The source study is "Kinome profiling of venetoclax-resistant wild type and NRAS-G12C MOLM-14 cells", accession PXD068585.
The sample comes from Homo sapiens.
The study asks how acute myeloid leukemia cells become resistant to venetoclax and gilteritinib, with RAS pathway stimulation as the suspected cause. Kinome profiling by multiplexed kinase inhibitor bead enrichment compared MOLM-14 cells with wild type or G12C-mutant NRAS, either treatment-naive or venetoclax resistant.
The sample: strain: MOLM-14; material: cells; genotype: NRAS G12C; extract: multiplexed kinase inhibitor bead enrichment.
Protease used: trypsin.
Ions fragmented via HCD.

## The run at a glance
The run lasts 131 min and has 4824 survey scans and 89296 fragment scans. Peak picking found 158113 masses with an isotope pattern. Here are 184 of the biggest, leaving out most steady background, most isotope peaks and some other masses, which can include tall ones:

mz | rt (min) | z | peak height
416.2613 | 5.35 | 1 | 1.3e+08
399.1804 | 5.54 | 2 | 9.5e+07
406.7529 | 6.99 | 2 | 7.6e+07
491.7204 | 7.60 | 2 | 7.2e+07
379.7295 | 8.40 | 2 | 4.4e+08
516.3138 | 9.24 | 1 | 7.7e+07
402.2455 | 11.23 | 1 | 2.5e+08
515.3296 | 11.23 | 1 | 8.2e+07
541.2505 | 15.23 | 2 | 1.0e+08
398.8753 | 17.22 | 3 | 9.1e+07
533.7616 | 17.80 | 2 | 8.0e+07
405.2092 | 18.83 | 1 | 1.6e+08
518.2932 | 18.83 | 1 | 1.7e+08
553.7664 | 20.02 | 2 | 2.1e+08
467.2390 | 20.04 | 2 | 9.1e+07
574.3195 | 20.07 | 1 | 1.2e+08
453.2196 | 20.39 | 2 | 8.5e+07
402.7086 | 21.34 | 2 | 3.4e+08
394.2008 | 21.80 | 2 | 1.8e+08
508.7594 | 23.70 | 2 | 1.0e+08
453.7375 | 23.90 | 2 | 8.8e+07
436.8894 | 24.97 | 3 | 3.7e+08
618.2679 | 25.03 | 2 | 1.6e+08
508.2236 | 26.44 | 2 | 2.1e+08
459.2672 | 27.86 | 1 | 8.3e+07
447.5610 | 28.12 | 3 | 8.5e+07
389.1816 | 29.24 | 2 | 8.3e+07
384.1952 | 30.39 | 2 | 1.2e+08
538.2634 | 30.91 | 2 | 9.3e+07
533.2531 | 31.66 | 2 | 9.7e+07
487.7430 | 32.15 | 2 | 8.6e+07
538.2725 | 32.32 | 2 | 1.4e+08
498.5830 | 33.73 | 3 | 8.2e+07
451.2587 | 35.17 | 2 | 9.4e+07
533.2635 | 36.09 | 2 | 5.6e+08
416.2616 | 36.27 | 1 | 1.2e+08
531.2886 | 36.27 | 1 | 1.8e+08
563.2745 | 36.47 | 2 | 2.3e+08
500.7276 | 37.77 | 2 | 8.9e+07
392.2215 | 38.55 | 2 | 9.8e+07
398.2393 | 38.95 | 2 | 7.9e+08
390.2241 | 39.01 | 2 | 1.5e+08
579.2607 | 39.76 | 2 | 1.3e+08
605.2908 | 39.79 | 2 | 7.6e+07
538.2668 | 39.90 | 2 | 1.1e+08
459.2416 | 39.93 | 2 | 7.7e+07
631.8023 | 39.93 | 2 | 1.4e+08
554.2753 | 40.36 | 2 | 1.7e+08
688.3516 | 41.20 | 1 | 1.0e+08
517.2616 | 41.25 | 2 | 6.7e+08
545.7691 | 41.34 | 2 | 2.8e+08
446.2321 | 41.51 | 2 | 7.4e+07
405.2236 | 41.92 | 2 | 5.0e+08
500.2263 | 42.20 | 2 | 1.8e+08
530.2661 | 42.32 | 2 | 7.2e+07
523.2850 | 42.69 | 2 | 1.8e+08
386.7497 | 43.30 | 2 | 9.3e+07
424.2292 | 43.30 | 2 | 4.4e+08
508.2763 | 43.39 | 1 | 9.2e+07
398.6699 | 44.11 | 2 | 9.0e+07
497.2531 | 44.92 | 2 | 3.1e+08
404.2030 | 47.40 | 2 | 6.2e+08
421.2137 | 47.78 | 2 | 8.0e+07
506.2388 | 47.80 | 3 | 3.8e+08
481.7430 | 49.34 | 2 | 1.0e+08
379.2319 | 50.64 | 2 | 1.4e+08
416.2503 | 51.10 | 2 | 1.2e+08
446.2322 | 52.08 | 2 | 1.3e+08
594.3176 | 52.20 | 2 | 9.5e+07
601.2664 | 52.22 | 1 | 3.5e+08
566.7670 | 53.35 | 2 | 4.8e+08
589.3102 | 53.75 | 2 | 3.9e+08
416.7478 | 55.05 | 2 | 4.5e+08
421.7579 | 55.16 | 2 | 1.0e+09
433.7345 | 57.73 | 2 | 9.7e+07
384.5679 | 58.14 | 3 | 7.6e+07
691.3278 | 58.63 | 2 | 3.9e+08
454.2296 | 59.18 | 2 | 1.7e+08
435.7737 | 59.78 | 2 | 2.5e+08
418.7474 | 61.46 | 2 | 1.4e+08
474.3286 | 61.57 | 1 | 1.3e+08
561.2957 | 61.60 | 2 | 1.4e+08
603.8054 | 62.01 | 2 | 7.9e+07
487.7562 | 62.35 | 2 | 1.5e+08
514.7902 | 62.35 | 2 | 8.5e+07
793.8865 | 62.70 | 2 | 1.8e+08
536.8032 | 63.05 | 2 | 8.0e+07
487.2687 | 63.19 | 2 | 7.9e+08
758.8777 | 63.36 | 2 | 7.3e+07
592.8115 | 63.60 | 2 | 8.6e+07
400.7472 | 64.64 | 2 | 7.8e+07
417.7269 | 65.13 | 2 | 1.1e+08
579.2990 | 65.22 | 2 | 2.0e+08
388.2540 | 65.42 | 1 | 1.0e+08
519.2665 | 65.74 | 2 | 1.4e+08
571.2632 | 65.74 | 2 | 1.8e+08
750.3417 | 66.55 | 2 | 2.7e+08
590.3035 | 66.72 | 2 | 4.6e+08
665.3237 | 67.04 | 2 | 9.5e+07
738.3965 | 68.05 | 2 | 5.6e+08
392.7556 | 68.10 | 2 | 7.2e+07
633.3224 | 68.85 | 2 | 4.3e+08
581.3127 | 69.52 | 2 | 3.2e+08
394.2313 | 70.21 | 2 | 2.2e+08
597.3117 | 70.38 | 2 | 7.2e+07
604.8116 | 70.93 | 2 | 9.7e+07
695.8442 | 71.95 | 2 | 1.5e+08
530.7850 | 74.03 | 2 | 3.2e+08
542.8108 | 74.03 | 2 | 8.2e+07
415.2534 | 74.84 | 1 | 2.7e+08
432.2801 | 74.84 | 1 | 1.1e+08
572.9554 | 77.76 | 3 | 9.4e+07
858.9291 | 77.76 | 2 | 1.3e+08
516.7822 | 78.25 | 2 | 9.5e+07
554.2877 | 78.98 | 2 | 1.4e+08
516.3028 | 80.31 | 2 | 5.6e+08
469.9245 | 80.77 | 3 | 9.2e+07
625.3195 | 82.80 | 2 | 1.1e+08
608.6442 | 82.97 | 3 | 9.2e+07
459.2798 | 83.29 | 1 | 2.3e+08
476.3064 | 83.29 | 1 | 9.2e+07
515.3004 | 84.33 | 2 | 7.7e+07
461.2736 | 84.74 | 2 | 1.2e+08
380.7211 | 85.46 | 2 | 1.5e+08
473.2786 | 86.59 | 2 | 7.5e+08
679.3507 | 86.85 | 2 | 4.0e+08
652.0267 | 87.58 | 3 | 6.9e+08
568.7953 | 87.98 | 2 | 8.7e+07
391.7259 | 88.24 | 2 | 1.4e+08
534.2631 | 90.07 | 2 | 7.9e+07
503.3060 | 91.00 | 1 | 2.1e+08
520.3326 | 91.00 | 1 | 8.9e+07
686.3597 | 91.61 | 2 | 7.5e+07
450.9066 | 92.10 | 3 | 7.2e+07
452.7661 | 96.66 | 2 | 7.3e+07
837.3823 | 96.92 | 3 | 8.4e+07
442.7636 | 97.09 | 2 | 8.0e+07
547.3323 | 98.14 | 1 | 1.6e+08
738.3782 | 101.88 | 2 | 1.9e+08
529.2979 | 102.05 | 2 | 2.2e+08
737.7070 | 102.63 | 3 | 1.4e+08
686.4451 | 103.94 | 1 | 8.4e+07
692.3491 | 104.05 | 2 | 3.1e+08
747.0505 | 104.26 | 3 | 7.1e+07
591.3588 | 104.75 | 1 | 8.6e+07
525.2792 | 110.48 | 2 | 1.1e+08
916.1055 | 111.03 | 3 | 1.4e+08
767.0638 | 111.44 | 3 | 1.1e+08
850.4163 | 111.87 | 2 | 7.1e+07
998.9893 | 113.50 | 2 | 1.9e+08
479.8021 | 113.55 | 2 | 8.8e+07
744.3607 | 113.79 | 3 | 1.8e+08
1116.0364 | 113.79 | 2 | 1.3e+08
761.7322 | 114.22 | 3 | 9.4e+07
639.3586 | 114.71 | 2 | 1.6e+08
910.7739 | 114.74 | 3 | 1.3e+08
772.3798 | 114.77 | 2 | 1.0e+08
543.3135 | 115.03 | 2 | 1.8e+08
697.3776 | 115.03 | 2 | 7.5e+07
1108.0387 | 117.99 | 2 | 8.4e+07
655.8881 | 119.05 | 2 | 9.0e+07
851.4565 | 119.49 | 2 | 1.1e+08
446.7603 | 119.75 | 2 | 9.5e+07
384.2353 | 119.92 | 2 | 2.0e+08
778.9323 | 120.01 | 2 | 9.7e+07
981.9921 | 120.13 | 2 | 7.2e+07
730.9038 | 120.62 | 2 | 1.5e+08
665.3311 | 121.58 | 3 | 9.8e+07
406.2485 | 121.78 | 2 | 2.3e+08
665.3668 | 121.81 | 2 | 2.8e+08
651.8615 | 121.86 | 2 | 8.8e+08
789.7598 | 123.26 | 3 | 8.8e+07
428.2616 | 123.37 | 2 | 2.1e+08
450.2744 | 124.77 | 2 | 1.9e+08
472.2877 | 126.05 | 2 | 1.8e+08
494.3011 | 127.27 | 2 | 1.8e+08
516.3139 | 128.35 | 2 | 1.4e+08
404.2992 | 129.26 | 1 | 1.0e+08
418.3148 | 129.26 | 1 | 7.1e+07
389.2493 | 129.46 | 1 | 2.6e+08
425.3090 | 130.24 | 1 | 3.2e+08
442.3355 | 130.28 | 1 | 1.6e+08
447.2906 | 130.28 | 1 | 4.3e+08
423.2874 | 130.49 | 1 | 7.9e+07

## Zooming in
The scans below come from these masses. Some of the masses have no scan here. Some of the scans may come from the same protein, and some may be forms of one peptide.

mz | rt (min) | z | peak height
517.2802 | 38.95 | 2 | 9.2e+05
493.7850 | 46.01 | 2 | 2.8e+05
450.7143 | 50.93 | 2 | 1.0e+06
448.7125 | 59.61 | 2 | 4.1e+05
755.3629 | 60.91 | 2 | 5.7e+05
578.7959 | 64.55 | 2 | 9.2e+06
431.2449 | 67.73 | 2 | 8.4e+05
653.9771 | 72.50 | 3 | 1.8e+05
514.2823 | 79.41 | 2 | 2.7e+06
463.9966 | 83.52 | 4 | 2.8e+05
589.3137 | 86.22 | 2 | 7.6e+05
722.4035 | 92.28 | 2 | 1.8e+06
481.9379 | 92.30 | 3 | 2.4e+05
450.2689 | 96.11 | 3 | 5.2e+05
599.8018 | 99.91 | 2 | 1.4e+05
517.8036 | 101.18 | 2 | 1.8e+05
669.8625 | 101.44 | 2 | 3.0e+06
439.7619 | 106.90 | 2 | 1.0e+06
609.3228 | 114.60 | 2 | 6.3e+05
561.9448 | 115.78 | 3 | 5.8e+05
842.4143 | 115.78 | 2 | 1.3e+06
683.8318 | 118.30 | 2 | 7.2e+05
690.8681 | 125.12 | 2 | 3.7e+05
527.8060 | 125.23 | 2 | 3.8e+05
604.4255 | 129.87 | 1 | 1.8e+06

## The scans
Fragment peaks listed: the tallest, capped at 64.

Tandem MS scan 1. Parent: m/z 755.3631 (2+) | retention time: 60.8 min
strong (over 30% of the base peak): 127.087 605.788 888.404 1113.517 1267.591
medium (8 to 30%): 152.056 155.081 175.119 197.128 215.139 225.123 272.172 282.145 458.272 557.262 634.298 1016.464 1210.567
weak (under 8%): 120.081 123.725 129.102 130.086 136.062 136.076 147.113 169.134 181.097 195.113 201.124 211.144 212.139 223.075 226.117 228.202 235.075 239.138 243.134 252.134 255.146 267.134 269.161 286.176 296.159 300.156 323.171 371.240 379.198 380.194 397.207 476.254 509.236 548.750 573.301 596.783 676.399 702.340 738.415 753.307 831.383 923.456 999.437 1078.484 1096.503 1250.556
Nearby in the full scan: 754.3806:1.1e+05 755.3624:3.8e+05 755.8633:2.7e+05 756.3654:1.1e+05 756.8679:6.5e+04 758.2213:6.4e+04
Interpreted peaks: y11 2+ 605.788; y10 1113.517; y8 888.404; y12 1267.591; int(GP-CO) 127.087; int(VP) 197.128; y2 272.172; y10 2+ 557.262; int(GP) 155.081; b2-H2O 225.123; y4 458.272; y12 2+ 634.298; a2 215.139; y11 1210.567; y9 1016.464; b3-H2O 282.145; y1 175.119; y6 702.340; b5-H2O 476.254; y5 573.301; int(PPQ) 323.171; y9-NH3 999.437; int(VP-CO) 169.134; int(GPPQ) 380.194; y7 831.383; y2-NH3 255.146; b4-H2O 379.198; b2 243.134; y3 371.240; int(PP) 195.113; y10-NH3 2+ 548.750; y11-H2O 2+ 596.783; y12-NH3 1250.556; int(GPP) 252.134; int(PPQGE) 509.236; b3 300.156; b4 397.207; int(PQ) 226.117
Potential peptides:
* (ac)-SLGPPQGEEDSVPR (75%)
* something unlisted (25%)
Source protein: DNA-dependent protein kinase catalytic subunit (PRKDC, P78527), if the peptide is right

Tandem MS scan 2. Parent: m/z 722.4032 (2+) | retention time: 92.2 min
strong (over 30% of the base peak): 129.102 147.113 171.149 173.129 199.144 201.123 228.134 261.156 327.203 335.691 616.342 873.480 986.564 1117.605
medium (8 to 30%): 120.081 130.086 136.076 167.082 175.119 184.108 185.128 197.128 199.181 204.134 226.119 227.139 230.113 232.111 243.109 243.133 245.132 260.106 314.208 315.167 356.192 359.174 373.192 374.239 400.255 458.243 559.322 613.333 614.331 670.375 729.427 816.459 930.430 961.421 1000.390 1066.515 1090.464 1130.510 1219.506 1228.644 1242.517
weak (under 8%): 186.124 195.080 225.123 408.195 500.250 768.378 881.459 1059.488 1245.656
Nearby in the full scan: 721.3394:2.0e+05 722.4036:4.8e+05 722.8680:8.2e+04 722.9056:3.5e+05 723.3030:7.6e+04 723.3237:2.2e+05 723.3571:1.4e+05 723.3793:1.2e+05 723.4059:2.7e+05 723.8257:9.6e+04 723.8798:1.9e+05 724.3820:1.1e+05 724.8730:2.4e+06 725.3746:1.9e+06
Interpreted peaks: y9 873.480; b3 327.203; a2 171.149; y10 986.564; y1-H2O 129.102; y6 616.342; int(SL-CO) 173.129; int(SL) 201.123; y11 1117.605; b2 199.144; y1 147.113; y2 261.156; int(VQ) 228.134; y8 816.459; y7 729.427; y12-H2O 2+ 614.331; b4 458.243; y1-NH3 130.086; int(QM) 260.106; y3 374.239; y5 559.322; int(GGQ) 243.109; int(QM-CO) 232.111; int(GSLG) 315.167; y12-NH3 1228.644; int(QIN) 356.192; int(QML) 373.192; int(VQM) 359.174; int(ML) 245.132; y12 1245.656
Potential peptides:
* VVQMLGSLGGQINK (99%)
Source protein: DNA-dependent protein kinase catalytic subunit (PRKDC, P78527)

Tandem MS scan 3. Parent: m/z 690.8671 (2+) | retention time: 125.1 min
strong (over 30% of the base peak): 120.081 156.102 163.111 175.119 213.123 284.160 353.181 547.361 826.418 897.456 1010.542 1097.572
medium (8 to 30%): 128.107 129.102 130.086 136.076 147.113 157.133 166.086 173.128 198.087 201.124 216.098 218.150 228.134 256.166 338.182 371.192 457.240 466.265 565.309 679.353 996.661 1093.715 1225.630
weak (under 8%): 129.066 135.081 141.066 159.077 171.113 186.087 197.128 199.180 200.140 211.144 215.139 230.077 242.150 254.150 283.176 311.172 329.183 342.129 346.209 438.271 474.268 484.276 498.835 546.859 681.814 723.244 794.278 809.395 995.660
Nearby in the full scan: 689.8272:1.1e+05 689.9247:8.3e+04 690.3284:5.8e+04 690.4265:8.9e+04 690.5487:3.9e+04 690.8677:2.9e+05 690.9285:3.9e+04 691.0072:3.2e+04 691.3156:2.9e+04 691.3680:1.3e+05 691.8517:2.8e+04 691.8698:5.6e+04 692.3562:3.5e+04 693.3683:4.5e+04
Interpreted peaks: y7 897.456; b2 213.123; y6 826.418; b4-H2O 353.181; y9 1097.572; b3 284.160; imm F 120.081; b1 156.102; y1 175.119; y8 1010.542; a1 128.107; y5 679.353; int(GAS-H2O) 198.087; b4 371.192; imm Y 136.076; y2 338.182; b5-H2O 466.265; int(SL-CO) 173.128; int(SL) 201.124; int(GAS) 216.098; y11 1225.630; a3 256.166; y4 565.309; int(NI) 228.134; int(GASL) 329.183; int(AS) 159.077; y6-NH3 809.395; int(AS-H2O) 141.066; b5 484.276; int(GA) 129.066; int(NI-CO) 200.140
Potential peptides:
* (ac)-LGASLAFNNIYR (90%)
Source protein: DNA-dependent protein kinase catalytic subunit (PRKDC, P78527)

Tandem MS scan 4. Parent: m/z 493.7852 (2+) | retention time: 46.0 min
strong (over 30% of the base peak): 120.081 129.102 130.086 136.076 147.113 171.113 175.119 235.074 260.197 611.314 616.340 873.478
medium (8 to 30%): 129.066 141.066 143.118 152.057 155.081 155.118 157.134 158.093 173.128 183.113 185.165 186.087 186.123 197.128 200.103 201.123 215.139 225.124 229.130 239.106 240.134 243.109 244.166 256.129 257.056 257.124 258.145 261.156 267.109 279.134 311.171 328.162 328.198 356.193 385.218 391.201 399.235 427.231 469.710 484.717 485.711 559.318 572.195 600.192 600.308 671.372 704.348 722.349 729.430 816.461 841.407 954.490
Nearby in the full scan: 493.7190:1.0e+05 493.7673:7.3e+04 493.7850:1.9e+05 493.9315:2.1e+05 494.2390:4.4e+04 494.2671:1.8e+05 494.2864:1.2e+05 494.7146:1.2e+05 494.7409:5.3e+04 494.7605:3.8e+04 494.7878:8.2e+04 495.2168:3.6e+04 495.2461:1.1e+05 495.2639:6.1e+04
Against scan 2, the neutral mass is about 457.24 Da lighter. Shared peaks include that scan's y1, y2, y5, y6, y7, y8 and y9.
Interpreted peaks: y1-H2O 129.102; y1 147.113; y6 616.340; y1-NH3 130.086; b2 171.113; y9 873.478; b3 258.145; a2 143.118; b3-H2O 240.134; y2 261.156; int(QIN) 356.193; int(GGQ) 243.109; y8 816.461; y7 729.430; y5 559.318
Potential peptides:
* LGSLGGQINK (99%)
Source protein: DNA-dependent protein kinase catalytic subunit (PRKDC, P78527)

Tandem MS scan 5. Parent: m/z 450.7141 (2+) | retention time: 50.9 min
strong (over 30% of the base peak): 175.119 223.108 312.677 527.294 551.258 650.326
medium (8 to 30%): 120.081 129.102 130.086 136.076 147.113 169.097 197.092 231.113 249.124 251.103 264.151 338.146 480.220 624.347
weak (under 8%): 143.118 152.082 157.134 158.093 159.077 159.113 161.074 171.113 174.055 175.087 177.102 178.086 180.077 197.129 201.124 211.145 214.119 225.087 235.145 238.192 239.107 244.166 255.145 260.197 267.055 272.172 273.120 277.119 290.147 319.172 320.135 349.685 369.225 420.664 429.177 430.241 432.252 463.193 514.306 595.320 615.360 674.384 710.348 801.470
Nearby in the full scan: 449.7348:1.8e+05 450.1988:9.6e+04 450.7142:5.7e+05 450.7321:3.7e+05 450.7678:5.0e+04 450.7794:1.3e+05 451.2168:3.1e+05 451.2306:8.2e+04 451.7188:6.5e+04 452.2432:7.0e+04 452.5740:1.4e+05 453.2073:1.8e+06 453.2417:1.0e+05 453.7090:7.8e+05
Interpreted peaks: a2 223.108; y5 650.326; y4 551.258; y1 175.119; imm Y 136.076; b2 251.103; y3 480.220; y1-NH3 158.093; int(VA-CO) 143.118; y3-NH3 463.193; y2-NH3 273.120; int(VA) 171.113; y2 290.147
Potential peptides:
* SYVAW(kyn)DR (90%)
Source protein: DNA-dependent protein kinase catalytic subunit (PRKDC, P78527)

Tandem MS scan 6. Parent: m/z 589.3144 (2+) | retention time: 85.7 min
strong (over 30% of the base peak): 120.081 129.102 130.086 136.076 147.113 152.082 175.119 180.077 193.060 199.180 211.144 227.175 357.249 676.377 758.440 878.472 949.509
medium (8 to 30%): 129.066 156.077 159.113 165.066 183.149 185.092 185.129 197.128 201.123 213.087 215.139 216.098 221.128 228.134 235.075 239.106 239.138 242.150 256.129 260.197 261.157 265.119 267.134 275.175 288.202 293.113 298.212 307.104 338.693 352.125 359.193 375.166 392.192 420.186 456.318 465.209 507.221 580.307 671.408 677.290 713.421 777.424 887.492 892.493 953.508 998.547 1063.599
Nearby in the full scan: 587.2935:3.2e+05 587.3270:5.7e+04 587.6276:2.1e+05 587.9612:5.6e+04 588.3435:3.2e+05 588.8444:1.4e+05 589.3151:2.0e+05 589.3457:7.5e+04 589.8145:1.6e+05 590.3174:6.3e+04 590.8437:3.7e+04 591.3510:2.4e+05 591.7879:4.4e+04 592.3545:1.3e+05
Interpreted peaks: y1-H2O 129.102; y1 147.113; a1 152.082; b1 180.077; y1-NH3 130.086; y2 260.197; b3 352.125; b4 465.209; y6 713.421; y9 998.547; precursor-H2O 2+ 580.307; b6 677.290
Potential peptides:
* (ac)-HGDLPDIQIK (90%)
Source protein: DNA-dependent protein kinase catalytic subunit (PRKDC, P78527)

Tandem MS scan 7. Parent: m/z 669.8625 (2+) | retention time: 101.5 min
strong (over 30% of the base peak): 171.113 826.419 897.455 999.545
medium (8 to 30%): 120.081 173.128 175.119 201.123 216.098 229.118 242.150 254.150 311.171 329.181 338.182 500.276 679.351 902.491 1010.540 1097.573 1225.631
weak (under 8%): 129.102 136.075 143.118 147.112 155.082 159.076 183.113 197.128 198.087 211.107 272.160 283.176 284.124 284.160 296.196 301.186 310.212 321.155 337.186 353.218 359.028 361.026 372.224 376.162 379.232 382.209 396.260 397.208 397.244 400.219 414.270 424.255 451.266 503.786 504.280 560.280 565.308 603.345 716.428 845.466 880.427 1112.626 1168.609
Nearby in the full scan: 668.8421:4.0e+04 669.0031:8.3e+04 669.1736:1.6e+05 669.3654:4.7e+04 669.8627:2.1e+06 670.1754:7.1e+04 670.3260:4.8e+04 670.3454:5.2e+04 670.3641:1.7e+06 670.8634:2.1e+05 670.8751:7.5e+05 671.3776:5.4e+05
Against scan 3, this peptide measures about 42.01 Da lighter. Recurring here: scan 3's y2, y4, y5, y6, y7, y8, y9 and y11. Moved by the same mass: that scan's b2 to 171.113, b3 to 242.150, b4 to 329.181.
Interpreted peaks: y7 897.455; y6 826.419; b2 171.113; y9 1097.573; y8 1010.540; y5 679.351; b4-H2O 311.171; int(SL) 201.123; y11 1225.631; y1 175.119; b3 242.150; b4 329.181; int(GAS) 216.098; int(SL-CO) 173.128; y2 338.182; int(ASL-H2O) 254.150; imm F 120.081; y10 1168.609; y4 565.308; a2 143.118; a4 301.186; b5-H2O 424.255; int(AS) 159.076; int(ASL) 272.160; int(GAS-H2O) 198.087; imm Y 136.075; y7-NH3 880.427; y2-NH3 321.155; int(SL-H2O) 183.113; y3 451.266; int(FNN) 376.162
Potential peptides:
* LGASLAFNNIYR (99%)
Source protein: DNA-dependent protein kinase catalytic subunit (PRKDC, P78527)

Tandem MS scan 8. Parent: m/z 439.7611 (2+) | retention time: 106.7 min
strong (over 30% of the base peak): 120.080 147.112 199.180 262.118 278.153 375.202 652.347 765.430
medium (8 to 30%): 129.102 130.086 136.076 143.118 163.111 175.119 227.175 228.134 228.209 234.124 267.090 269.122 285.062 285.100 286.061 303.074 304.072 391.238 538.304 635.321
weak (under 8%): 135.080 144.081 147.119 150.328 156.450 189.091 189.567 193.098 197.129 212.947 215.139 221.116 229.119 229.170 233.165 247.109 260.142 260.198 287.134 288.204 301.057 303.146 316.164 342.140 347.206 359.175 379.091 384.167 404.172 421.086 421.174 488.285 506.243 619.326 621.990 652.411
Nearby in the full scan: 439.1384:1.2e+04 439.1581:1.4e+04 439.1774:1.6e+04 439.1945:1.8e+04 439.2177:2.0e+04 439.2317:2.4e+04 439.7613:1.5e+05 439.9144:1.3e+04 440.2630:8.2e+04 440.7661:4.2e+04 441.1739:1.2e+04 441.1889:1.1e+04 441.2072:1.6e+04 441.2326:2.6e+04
Interpreted peaks: a2 199.180; int(LNF) 375.202; y5 652.347; y1 147.112; imm F 120.080; y2 278.153; int(NF) 262.118; y6 765.430; int(LN) 228.134; y3 391.238; y1-H2O 129.102; int(NF-CO) 234.124; b2 227.175; y5-NH3 635.321; y1-NH3 130.086; y4 538.304; int(NFLM) 506.243; b4 488.285; y2-H2O 260.142
Potential peptides:
* LLNFLMK (99%)
Source protein: DNA-dependent protein kinase catalytic subunit (PRKDC, P78527)

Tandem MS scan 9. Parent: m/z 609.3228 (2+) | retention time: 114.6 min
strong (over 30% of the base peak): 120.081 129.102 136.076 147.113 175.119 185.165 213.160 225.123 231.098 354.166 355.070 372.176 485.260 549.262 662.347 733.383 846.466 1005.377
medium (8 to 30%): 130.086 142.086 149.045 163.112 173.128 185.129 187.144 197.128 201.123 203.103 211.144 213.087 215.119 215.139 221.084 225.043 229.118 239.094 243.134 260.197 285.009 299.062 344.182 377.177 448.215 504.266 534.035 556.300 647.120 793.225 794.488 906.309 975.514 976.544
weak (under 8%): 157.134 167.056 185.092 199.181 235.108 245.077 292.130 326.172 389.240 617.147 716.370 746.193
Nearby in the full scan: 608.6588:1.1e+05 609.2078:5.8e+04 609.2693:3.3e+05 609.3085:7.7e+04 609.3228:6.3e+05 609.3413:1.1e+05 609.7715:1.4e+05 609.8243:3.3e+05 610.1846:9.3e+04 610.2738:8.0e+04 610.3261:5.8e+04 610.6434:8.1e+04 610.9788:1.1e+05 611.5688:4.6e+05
Interpreted peaks: y7 733.383; y6 662.347; b3-H2O 354.166; b3 372.176; y5 549.262; y1 175.119; y8 846.466; b2-H2O 225.123; b4 485.260; b2 243.134; y4 448.215; a2 215.139; y3 377.177; y9 975.514; a3 344.182; b1 142.086; b5 556.300
Potential peptides:
* (ac)-VTELALTASDR (90%)
Source protein: DNA-dependent protein kinase catalytic subunit (PRKDC, P78527)

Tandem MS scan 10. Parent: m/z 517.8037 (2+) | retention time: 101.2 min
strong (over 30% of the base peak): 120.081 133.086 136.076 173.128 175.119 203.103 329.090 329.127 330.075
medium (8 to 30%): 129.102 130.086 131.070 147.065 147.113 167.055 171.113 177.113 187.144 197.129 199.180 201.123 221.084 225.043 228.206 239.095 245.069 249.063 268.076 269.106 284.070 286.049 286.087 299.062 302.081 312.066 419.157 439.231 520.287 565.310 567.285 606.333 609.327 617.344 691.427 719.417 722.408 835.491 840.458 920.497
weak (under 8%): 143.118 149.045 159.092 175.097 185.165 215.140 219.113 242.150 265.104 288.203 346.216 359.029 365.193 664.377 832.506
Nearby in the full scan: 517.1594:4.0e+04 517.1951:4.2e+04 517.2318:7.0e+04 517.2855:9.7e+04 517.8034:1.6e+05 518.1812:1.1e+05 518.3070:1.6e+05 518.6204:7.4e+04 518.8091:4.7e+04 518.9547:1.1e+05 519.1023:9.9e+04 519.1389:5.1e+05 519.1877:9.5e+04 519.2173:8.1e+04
Interpreted peaks: y2 203.103; b7 719.417; b6 606.333; a7 691.427; b3 242.150; b8 832.506
Potential peptides:
* AGLLHNILPS (45%)
* something unlisted (55%)
Source protein: DNA-dependent protein kinase catalytic subunit (PRKDC, P78527), if the peptide is right

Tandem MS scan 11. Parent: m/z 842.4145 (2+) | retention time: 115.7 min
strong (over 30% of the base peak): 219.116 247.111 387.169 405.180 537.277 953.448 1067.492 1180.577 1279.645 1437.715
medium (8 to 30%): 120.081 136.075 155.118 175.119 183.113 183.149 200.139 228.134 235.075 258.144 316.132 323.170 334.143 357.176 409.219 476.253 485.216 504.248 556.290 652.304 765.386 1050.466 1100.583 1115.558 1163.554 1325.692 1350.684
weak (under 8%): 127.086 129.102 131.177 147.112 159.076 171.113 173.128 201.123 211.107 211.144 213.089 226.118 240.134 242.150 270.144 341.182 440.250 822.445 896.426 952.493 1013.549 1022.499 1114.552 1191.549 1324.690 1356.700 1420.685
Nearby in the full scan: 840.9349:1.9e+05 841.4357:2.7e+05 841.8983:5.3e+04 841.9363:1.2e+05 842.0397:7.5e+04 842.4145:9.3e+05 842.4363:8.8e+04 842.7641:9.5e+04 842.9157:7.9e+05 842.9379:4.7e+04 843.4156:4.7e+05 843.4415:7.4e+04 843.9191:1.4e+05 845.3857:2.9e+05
Interpreted peaks: y10 1180.577; a2 219.116; y9 1067.492; b2 247.111; y13 1437.715; y8 953.448; y11 1279.645; y4 537.277; b4 405.180; b4-H2O 387.169; y12 1350.684; b3 334.143; y1 175.119; y6 765.386; b3-H2O 316.132; int(LN) 228.134; b5 504.248; y5 652.304; int(LN-CO) 200.139; a5 476.253; imm F 120.081; int(VSA) 258.144; y9-NH3 1050.466; y10-NH3 1163.554; b2-CH4SO 183.113; int(LDQ) 357.176; y3 409.219; y7 896.426; b5-CH4SO 440.250; y13-NH3 1420.685; b3-CH4SO 270.144; b4-CH4SO 341.182; int(SA) 159.076; int(AV) 171.113; int(VSA-H2O) 240.134
Potential peptides:
* M(ox)VSAVLNGMLDQSFR (99%)
Source protein: DNA-dependent protein kinase catalytic subunit (PRKDC, P78527)

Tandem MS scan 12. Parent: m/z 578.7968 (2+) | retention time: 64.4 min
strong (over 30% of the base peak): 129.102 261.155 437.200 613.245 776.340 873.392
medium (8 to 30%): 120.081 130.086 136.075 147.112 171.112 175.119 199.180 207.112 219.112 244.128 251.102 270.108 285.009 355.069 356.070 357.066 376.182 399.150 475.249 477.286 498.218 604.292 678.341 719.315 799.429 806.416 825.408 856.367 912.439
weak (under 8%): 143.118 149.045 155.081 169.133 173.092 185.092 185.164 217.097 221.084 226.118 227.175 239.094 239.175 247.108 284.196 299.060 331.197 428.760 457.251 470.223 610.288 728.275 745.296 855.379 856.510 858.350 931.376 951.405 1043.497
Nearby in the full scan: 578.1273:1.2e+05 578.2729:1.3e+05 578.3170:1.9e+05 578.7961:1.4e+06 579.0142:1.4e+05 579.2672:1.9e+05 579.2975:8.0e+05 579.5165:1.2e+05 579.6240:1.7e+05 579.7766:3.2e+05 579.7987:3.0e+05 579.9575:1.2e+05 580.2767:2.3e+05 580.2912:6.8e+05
Interpreted peaks: y8 873.392; y8 2+ 437.200; int(PGDEVD) 613.245; y7 776.340; y2 261.155; y1-H2O 129.102; b2 171.112; int(PGDE) 399.150; y1 147.112; y3 376.182; y2-NH3 244.128; int(PGD) 270.108; y8-NH3 856.367; int(PGDEV) 498.218; y5 604.292; y6 719.315; y4 475.249; y1-NH3 130.086; b3 284.196; a2 143.118; int(PG) 155.081; y10 1043.497; y8-H2O 855.379
Potential peptides:
* LGLPGDEVDNK (99%)
Source protein: DNA-dependent protein kinase catalytic subunit (PRKDC, P78527)

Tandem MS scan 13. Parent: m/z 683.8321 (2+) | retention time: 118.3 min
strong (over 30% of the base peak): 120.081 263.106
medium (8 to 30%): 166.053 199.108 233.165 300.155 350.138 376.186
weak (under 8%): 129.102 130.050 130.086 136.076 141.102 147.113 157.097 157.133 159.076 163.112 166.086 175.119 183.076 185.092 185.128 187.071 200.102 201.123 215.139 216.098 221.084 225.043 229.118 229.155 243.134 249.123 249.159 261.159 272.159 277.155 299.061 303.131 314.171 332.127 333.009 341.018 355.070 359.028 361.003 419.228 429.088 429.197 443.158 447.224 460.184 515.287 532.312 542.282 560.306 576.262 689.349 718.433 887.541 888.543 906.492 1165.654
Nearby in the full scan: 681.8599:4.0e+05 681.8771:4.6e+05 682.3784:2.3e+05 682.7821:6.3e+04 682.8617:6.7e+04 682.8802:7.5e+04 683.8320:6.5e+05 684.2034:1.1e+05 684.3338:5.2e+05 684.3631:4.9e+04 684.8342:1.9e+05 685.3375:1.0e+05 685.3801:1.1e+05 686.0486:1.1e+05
Interpreted peaks: y2 263.106; imm F 120.081; y3 350.138; a2 233.165; y1 166.053; y2-CH4SO 199.108; b3 376.186; int(LDA) 300.155; b4 447.224; b2 261.159; int(DALE) 429.197; int(LE) 243.134; b6 689.349; int(SP) 185.092; int(SQ) 216.098; int(ALE) 314.171; y3-H2O 332.127; b5 560.306; int(AL) 185.128; int(DA) 187.071; int(LE-CO) 215.139; int(LD) 229.118; a5 532.312; a4 419.228; int(LS) 201.123; int(SP-CO) 157.097; y4-H2O 460.184; int(SQS) 303.131; int(AL-CO) 157.133; int(DA-CO) 159.076
Potential peptides:
* FLDALELSQSPM(ox) (99%)
Source protein: DNA-dependent protein kinase catalytic subunit (PRKDC, P78527)

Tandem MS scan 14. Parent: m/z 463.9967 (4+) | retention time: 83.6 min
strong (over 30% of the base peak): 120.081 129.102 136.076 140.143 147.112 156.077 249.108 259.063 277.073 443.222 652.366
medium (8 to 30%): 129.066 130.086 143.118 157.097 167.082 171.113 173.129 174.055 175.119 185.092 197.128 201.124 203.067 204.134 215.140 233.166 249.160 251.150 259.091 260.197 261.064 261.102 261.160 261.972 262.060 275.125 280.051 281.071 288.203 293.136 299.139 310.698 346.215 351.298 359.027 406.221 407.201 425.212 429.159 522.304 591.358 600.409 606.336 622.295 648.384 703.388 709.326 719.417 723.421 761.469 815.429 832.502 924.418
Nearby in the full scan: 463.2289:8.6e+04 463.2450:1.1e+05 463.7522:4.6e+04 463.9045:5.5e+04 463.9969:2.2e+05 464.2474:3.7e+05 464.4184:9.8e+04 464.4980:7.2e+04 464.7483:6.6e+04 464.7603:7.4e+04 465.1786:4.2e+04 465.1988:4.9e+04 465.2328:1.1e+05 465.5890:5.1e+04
Interpreted peaks: y3 3+ 136.076; y1 156.077; b7 719.417; y2-H2O 275.125; b6 606.336; b2 129.066; y6 709.326; y3 406.221; y5 622.295; y2 293.136; b8 832.502; y8 924.418
Potential peptides:
* AGLLHNILPSQSTDLHH (99%)
Source protein: DNA-dependent protein kinase catalytic subunit (PRKDC, P78527)

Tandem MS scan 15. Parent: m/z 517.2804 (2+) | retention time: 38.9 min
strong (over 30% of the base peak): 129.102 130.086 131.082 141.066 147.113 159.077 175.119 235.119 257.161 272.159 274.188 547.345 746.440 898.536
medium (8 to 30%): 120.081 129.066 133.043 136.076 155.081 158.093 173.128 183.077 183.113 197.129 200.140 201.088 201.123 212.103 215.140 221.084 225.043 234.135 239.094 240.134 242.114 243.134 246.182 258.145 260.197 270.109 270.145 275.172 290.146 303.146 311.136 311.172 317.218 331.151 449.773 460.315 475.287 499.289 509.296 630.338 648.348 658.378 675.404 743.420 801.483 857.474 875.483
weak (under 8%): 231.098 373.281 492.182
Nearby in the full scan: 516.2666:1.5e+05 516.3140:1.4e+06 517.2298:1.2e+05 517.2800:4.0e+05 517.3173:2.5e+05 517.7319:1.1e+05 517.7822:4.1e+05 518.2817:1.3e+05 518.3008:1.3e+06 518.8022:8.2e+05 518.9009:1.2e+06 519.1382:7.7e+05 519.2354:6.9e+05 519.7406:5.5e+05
Interpreted peaks: y1 147.113; y1-H2O 129.102; y7 746.440; b2-H2O 141.066; y1-NH3 130.086; a2 131.082; b2 159.077; y5 547.345; y8 875.483; b3-H2O 270.109; y6 675.404; y2 260.197; y6-NH3 658.378; y4 460.315; y8-H2O 857.474; y3 373.281
Potential peptides:
* GTEAQSSLLK (99%)
Source protein: DNA-dependent protein kinase catalytic subunit (PRKDC, P78527)

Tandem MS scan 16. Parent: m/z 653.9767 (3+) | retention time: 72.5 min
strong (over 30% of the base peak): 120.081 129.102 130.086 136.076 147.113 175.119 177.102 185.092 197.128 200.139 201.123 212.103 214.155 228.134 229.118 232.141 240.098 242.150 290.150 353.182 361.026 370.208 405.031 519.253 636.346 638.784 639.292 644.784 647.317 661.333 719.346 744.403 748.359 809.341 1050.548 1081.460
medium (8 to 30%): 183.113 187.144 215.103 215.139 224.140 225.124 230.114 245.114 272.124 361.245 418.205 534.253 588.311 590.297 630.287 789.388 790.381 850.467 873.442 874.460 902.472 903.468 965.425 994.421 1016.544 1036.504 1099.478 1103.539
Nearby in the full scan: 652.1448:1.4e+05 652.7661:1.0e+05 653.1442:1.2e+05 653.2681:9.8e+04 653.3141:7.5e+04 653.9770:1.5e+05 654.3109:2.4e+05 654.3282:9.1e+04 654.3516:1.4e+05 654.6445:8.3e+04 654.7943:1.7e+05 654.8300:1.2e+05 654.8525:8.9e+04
Interpreted peaks: imm F 120.081; y5 519.253; y1 175.119; y2 232.141; y7 748.359; y6 647.317; y4 418.205; b9 1099.478; b2 215.103; y6-NH3 630.287
Potential peptides:
* (ac)-ATQQQHDFTLTQTADGR (80%)
* something unlisted (20%)
Source protein: DNA-dependent protein kinase catalytic subunit (PRKDC, P78527), if the peptide is right

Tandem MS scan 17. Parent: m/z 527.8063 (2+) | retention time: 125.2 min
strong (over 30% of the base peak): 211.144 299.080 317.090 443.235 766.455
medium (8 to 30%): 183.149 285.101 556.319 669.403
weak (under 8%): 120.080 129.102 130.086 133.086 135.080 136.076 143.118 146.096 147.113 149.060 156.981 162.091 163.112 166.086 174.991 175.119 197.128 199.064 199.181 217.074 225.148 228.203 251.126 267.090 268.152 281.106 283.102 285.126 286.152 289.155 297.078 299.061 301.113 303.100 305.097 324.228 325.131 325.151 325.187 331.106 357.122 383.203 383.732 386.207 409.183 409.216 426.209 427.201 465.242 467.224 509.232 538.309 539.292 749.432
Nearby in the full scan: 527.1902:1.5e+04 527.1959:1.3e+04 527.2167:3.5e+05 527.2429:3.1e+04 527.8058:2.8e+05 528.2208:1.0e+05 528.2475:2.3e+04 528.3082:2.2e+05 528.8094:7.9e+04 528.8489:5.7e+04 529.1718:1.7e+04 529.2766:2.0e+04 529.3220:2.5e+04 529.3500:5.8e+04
Interpreted peaks: y4 443.235; b7 766.455; y5 556.319; y6 669.403; y7 2+ 383.732; imm F 120.080; int(PLL) 324.228; y4-NH3 426.209; y1 175.119; b2 289.155; b3 386.207; a1 162.091; y5-NH3 539.292; y7-NH3 749.432
Potential peptides:
* (ac)-FVPLLPGNR (85%)
* something unlisted (15%)
Source protein: DNA-dependent protein kinase catalytic subunit (PRKDC, P78527)

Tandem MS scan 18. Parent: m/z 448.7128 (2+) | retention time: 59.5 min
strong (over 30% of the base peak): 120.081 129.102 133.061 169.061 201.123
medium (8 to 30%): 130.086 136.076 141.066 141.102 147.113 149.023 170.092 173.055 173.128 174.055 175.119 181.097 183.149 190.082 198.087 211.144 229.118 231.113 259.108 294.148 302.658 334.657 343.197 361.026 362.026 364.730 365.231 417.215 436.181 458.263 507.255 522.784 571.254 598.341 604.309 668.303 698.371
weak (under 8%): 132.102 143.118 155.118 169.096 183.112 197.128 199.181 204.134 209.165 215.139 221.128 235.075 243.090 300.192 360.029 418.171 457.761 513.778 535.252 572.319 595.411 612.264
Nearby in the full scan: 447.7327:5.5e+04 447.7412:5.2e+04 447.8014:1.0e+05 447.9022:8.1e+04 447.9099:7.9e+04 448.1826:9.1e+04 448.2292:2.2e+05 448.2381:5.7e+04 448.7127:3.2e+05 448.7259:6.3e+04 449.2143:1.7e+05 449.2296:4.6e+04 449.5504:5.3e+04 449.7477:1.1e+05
Interpreted peaks: a2 201.123; y1-H2O 129.102; y5 2+ 334.657; y5-CH4SO 604.309; y1 147.113; y5 668.303; y4 571.254; y1-NH3 130.086; y5-CH4SO 2+ 302.658; y4-CH4SO 507.255; b2 229.118; y2 294.148
Potential peptides:
* DLPSW(kyn)M(ox)K (90%)
Source protein: DNA-dependent protein kinase catalytic subunit (PRKDC, P78527)

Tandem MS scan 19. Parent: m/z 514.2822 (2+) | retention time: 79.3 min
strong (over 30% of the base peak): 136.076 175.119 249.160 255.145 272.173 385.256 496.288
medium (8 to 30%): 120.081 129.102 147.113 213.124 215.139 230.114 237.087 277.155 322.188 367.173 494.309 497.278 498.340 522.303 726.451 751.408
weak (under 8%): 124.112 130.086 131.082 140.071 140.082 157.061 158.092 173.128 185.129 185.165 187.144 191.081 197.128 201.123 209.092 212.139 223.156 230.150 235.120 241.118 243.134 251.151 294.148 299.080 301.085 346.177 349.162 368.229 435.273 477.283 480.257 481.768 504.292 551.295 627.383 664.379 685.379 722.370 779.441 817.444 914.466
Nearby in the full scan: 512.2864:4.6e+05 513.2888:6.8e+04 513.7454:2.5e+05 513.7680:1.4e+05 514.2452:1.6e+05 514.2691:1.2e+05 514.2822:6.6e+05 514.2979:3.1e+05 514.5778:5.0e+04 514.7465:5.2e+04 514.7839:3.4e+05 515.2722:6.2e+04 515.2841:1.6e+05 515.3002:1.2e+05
Interpreted peaks: imm Y 136.076; a2 249.160; y2 230.114; y7 751.408; b2 277.155; y3 367.173; int(ALH) 322.188; y5 551.295; y3-H2O 349.162; y6 664.379; b3-H2O 346.177; y8 914.466; int(LALH) 435.273; y4 480.257
Potential peptides:
* LYSLALHPN (95%)
Source protein: DNA-dependent protein kinase catalytic subunit (PRKDC, P78527)

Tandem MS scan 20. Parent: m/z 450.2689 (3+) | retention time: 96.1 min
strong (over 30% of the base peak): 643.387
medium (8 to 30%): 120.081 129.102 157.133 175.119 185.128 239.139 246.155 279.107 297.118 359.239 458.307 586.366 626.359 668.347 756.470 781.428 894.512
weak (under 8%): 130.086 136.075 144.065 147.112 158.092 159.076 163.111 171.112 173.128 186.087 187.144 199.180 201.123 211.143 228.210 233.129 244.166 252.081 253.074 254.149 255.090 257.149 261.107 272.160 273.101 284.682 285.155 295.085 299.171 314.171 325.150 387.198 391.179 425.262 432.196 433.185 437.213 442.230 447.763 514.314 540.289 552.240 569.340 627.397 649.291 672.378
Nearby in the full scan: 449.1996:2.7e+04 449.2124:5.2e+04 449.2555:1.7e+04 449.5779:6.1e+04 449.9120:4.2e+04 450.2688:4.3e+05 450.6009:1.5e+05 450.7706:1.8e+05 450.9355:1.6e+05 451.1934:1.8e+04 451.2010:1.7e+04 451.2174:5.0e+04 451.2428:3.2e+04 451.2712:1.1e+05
Interpreted peaks: a2 157.133; imm F 120.081; b2 185.128; y6 781.428; y1-H2O 129.102; y7 894.512; y5 668.347; b3 299.171; b5 2+ 284.682; y1 147.112; y1-NH3 130.086; y7 2+ 447.763
Potential peptides:
* LANRLLNFLM(ox)K (40%)
* something unlisted (60%)
Source protein: DNA-dependent protein kinase catalytic subunit (PRKDC, P78527), if the peptide is right

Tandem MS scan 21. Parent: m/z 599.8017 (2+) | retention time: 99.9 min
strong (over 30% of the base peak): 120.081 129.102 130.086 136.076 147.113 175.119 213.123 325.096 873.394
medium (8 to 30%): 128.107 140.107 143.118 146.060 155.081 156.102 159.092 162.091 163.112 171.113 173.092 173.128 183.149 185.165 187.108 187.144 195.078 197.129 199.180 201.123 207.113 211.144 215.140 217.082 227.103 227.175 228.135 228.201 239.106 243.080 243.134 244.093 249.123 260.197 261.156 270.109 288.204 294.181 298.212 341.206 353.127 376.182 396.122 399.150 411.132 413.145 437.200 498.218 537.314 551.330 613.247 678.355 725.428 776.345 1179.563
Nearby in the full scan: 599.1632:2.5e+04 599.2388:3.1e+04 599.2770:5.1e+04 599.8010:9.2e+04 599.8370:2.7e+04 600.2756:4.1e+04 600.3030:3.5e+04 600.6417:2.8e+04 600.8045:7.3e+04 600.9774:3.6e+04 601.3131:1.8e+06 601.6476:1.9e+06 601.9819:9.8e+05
Against scan 12, the neutral mass is about 42.01 Da heavier. Recurring here: scan 12's y1, y2, y3, y7, y8 and y8 2+. Moved by the same mass: scan 12's b2 to 213.123.
Interpreted peaks: y1-H2O 129.102; y8 873.394; y1 147.113; b2 213.123; y1-NH3 130.086; y2 261.156; y8 2+ 437.200; b1 156.102; int(PGDEVD) 613.247; y7 776.345; a1 128.107; a3 298.212; int(PGDE) 399.150; int(PGDEV) 498.218; int(PGD) 270.109; y3 376.182
Potential peptides:
* (ac)-LGLPGDEVDNK (85%)
* something unlisted (15%)
Source protein: DNA-dependent protein kinase catalytic subunit (PRKDC, P78527)

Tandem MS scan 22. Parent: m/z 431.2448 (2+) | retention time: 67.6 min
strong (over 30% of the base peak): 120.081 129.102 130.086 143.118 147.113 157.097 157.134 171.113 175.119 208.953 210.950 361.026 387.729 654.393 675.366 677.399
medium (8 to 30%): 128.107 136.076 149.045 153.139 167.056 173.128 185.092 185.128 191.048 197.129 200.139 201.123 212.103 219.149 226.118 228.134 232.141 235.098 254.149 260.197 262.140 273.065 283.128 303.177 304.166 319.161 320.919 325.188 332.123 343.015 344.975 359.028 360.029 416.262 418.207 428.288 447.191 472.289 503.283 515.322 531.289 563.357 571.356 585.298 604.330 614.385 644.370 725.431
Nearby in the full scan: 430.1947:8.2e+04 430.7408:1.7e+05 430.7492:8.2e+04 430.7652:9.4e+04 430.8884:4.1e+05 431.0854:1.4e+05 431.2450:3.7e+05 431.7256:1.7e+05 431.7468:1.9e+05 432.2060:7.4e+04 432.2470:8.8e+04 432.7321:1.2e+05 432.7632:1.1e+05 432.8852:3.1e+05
Interpreted peaks: y1-H2O 129.102; y1 147.113; a2 157.097; y5 677.399; y6 2+ 387.729; y1-NH3 130.086; y2 260.197; b2 185.092; y4 563.357
Potential peptides:
* SPNLW(kyn)LK (90%)
Source protein: DNA-dependent protein kinase catalytic subunit (PRKDC, P78527)

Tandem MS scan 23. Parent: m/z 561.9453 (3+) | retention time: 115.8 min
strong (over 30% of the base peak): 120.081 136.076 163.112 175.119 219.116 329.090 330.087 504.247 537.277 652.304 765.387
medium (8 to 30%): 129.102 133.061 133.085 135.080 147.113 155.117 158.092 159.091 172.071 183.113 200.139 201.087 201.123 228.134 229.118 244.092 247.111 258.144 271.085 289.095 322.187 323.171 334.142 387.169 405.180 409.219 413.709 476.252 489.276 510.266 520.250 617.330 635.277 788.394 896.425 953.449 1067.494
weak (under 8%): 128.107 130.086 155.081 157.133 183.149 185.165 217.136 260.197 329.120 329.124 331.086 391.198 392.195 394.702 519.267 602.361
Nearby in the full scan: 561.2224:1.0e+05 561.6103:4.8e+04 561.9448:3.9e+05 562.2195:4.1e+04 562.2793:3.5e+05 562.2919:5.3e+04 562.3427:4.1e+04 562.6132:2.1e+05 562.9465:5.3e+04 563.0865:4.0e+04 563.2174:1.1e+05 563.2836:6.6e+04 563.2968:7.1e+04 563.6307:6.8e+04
The same neutral mass as scan 11, at another charge and at about the same time. Recurring here: scan 11's y1, y3, y4, y5, y6, y7, y8 and y9.
Interpreted peaks: y6 765.387; y5 652.304; y4 537.277; imm F 120.081; b5 504.247; y1 175.119; a2 219.116; b2 247.111; y8 953.449; int(DQ) 244.092; b4 405.180; y3 409.219; b8 788.394; b4-H2O 387.169; int(VSA) 258.144; int(LN) 228.134; y7 896.425; int(LD-CO) 201.123; y4-NH3 520.250; y2 322.187; a5 476.252; y1-NH3 158.092; b2-CH4SO 183.113; b6 617.330; y9 1067.494; b3 334.142; int(NG) 172.071; int(LD) 229.118; y5-NH3 635.277; int(LN-CO) 200.139; y3-NH3 392.195; y4-H2O 519.267
Potential peptides:
* M(ox)VSAVLNGMLDQSFR (99%)
Source protein: DNA-dependent protein kinase catalytic subunit (PRKDC, P78527)

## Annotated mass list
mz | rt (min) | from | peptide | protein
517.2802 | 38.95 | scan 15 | GTEAQSSLLK | PRKDC
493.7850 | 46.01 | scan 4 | LGSLGGQINK | PRKDC
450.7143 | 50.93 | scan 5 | SYVAW(kyn)DR | PRKDC
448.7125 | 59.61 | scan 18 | DLPSW(kyn)M(ox)K | PRKDC
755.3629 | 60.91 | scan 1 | (ac)-SLGPPQGEEDSVPR (uncertain) | PRKDC, if the peptide is right
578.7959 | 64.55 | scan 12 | LGLPGDEVDNK | PRKDC
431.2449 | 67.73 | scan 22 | SPNLW(kyn)LK | PRKDC
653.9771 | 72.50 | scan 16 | (ac)-ATQQQHDFTLTQTADGR (uncertain) | PRKDC, if the peptide is right
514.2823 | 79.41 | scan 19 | LYSLALHPN | PRKDC
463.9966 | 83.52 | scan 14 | AGLLHNILPSQSTDLHH | PRKDC
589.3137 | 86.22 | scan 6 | (ac)-HGDLPDIQIK | PRKDC
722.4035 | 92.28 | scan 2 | VVQMLGSLGGQINK | PRKDC
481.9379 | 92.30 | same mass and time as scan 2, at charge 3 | VVQMLGSLGGQINK | PRKDC
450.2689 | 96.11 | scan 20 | LANRLLNFLM(ox)K (only a guess) | PRKDC, if the peptide is right
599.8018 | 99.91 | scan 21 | (ac)-LGLPGDEVDNK | PRKDC
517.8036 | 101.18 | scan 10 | AGLLHNILPS (only a guess) | PRKDC, if the peptide is right
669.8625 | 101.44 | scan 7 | LGASLAFNNIYR | PRKDC
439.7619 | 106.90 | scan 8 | LLNFLMK | PRKDC
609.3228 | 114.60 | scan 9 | (ac)-VTELALTASDR | PRKDC
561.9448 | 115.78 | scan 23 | M(ox)VSAVLNGMLDQSFR | PRKDC
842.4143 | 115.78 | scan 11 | M(ox)VSAVLNGMLDQSFR | PRKDC
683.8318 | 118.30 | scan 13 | FLDALELSQSPM(ox) | PRKDC
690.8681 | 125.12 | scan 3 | (ac)-LGASLAFNNIYR | PRKDC
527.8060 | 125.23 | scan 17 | (ac)-FVPLLPGNR | PRKDC
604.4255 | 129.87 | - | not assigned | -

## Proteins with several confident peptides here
- Scans 2, 3, 4, 5, 6, 7, 8, 9, 11, 12, 13, 14, 15, 17, 18, 19, 21, 22 and 23: 16 peptides of DNA-dependent protein kinase catalytic subunit (PRKDC, P78527). These scans cover residues 855-868, 882-888, 914-924, 1063-1071, 1076-1087, 1194-1209, 1283-1292, 1461-1477, 1592-1606, 1746-1757, 2121-2127, 2215-2221, 2705-2715 and 2777-2786 of its 4128 residues. Scans 1, 10, 16 and 20 may belong here too.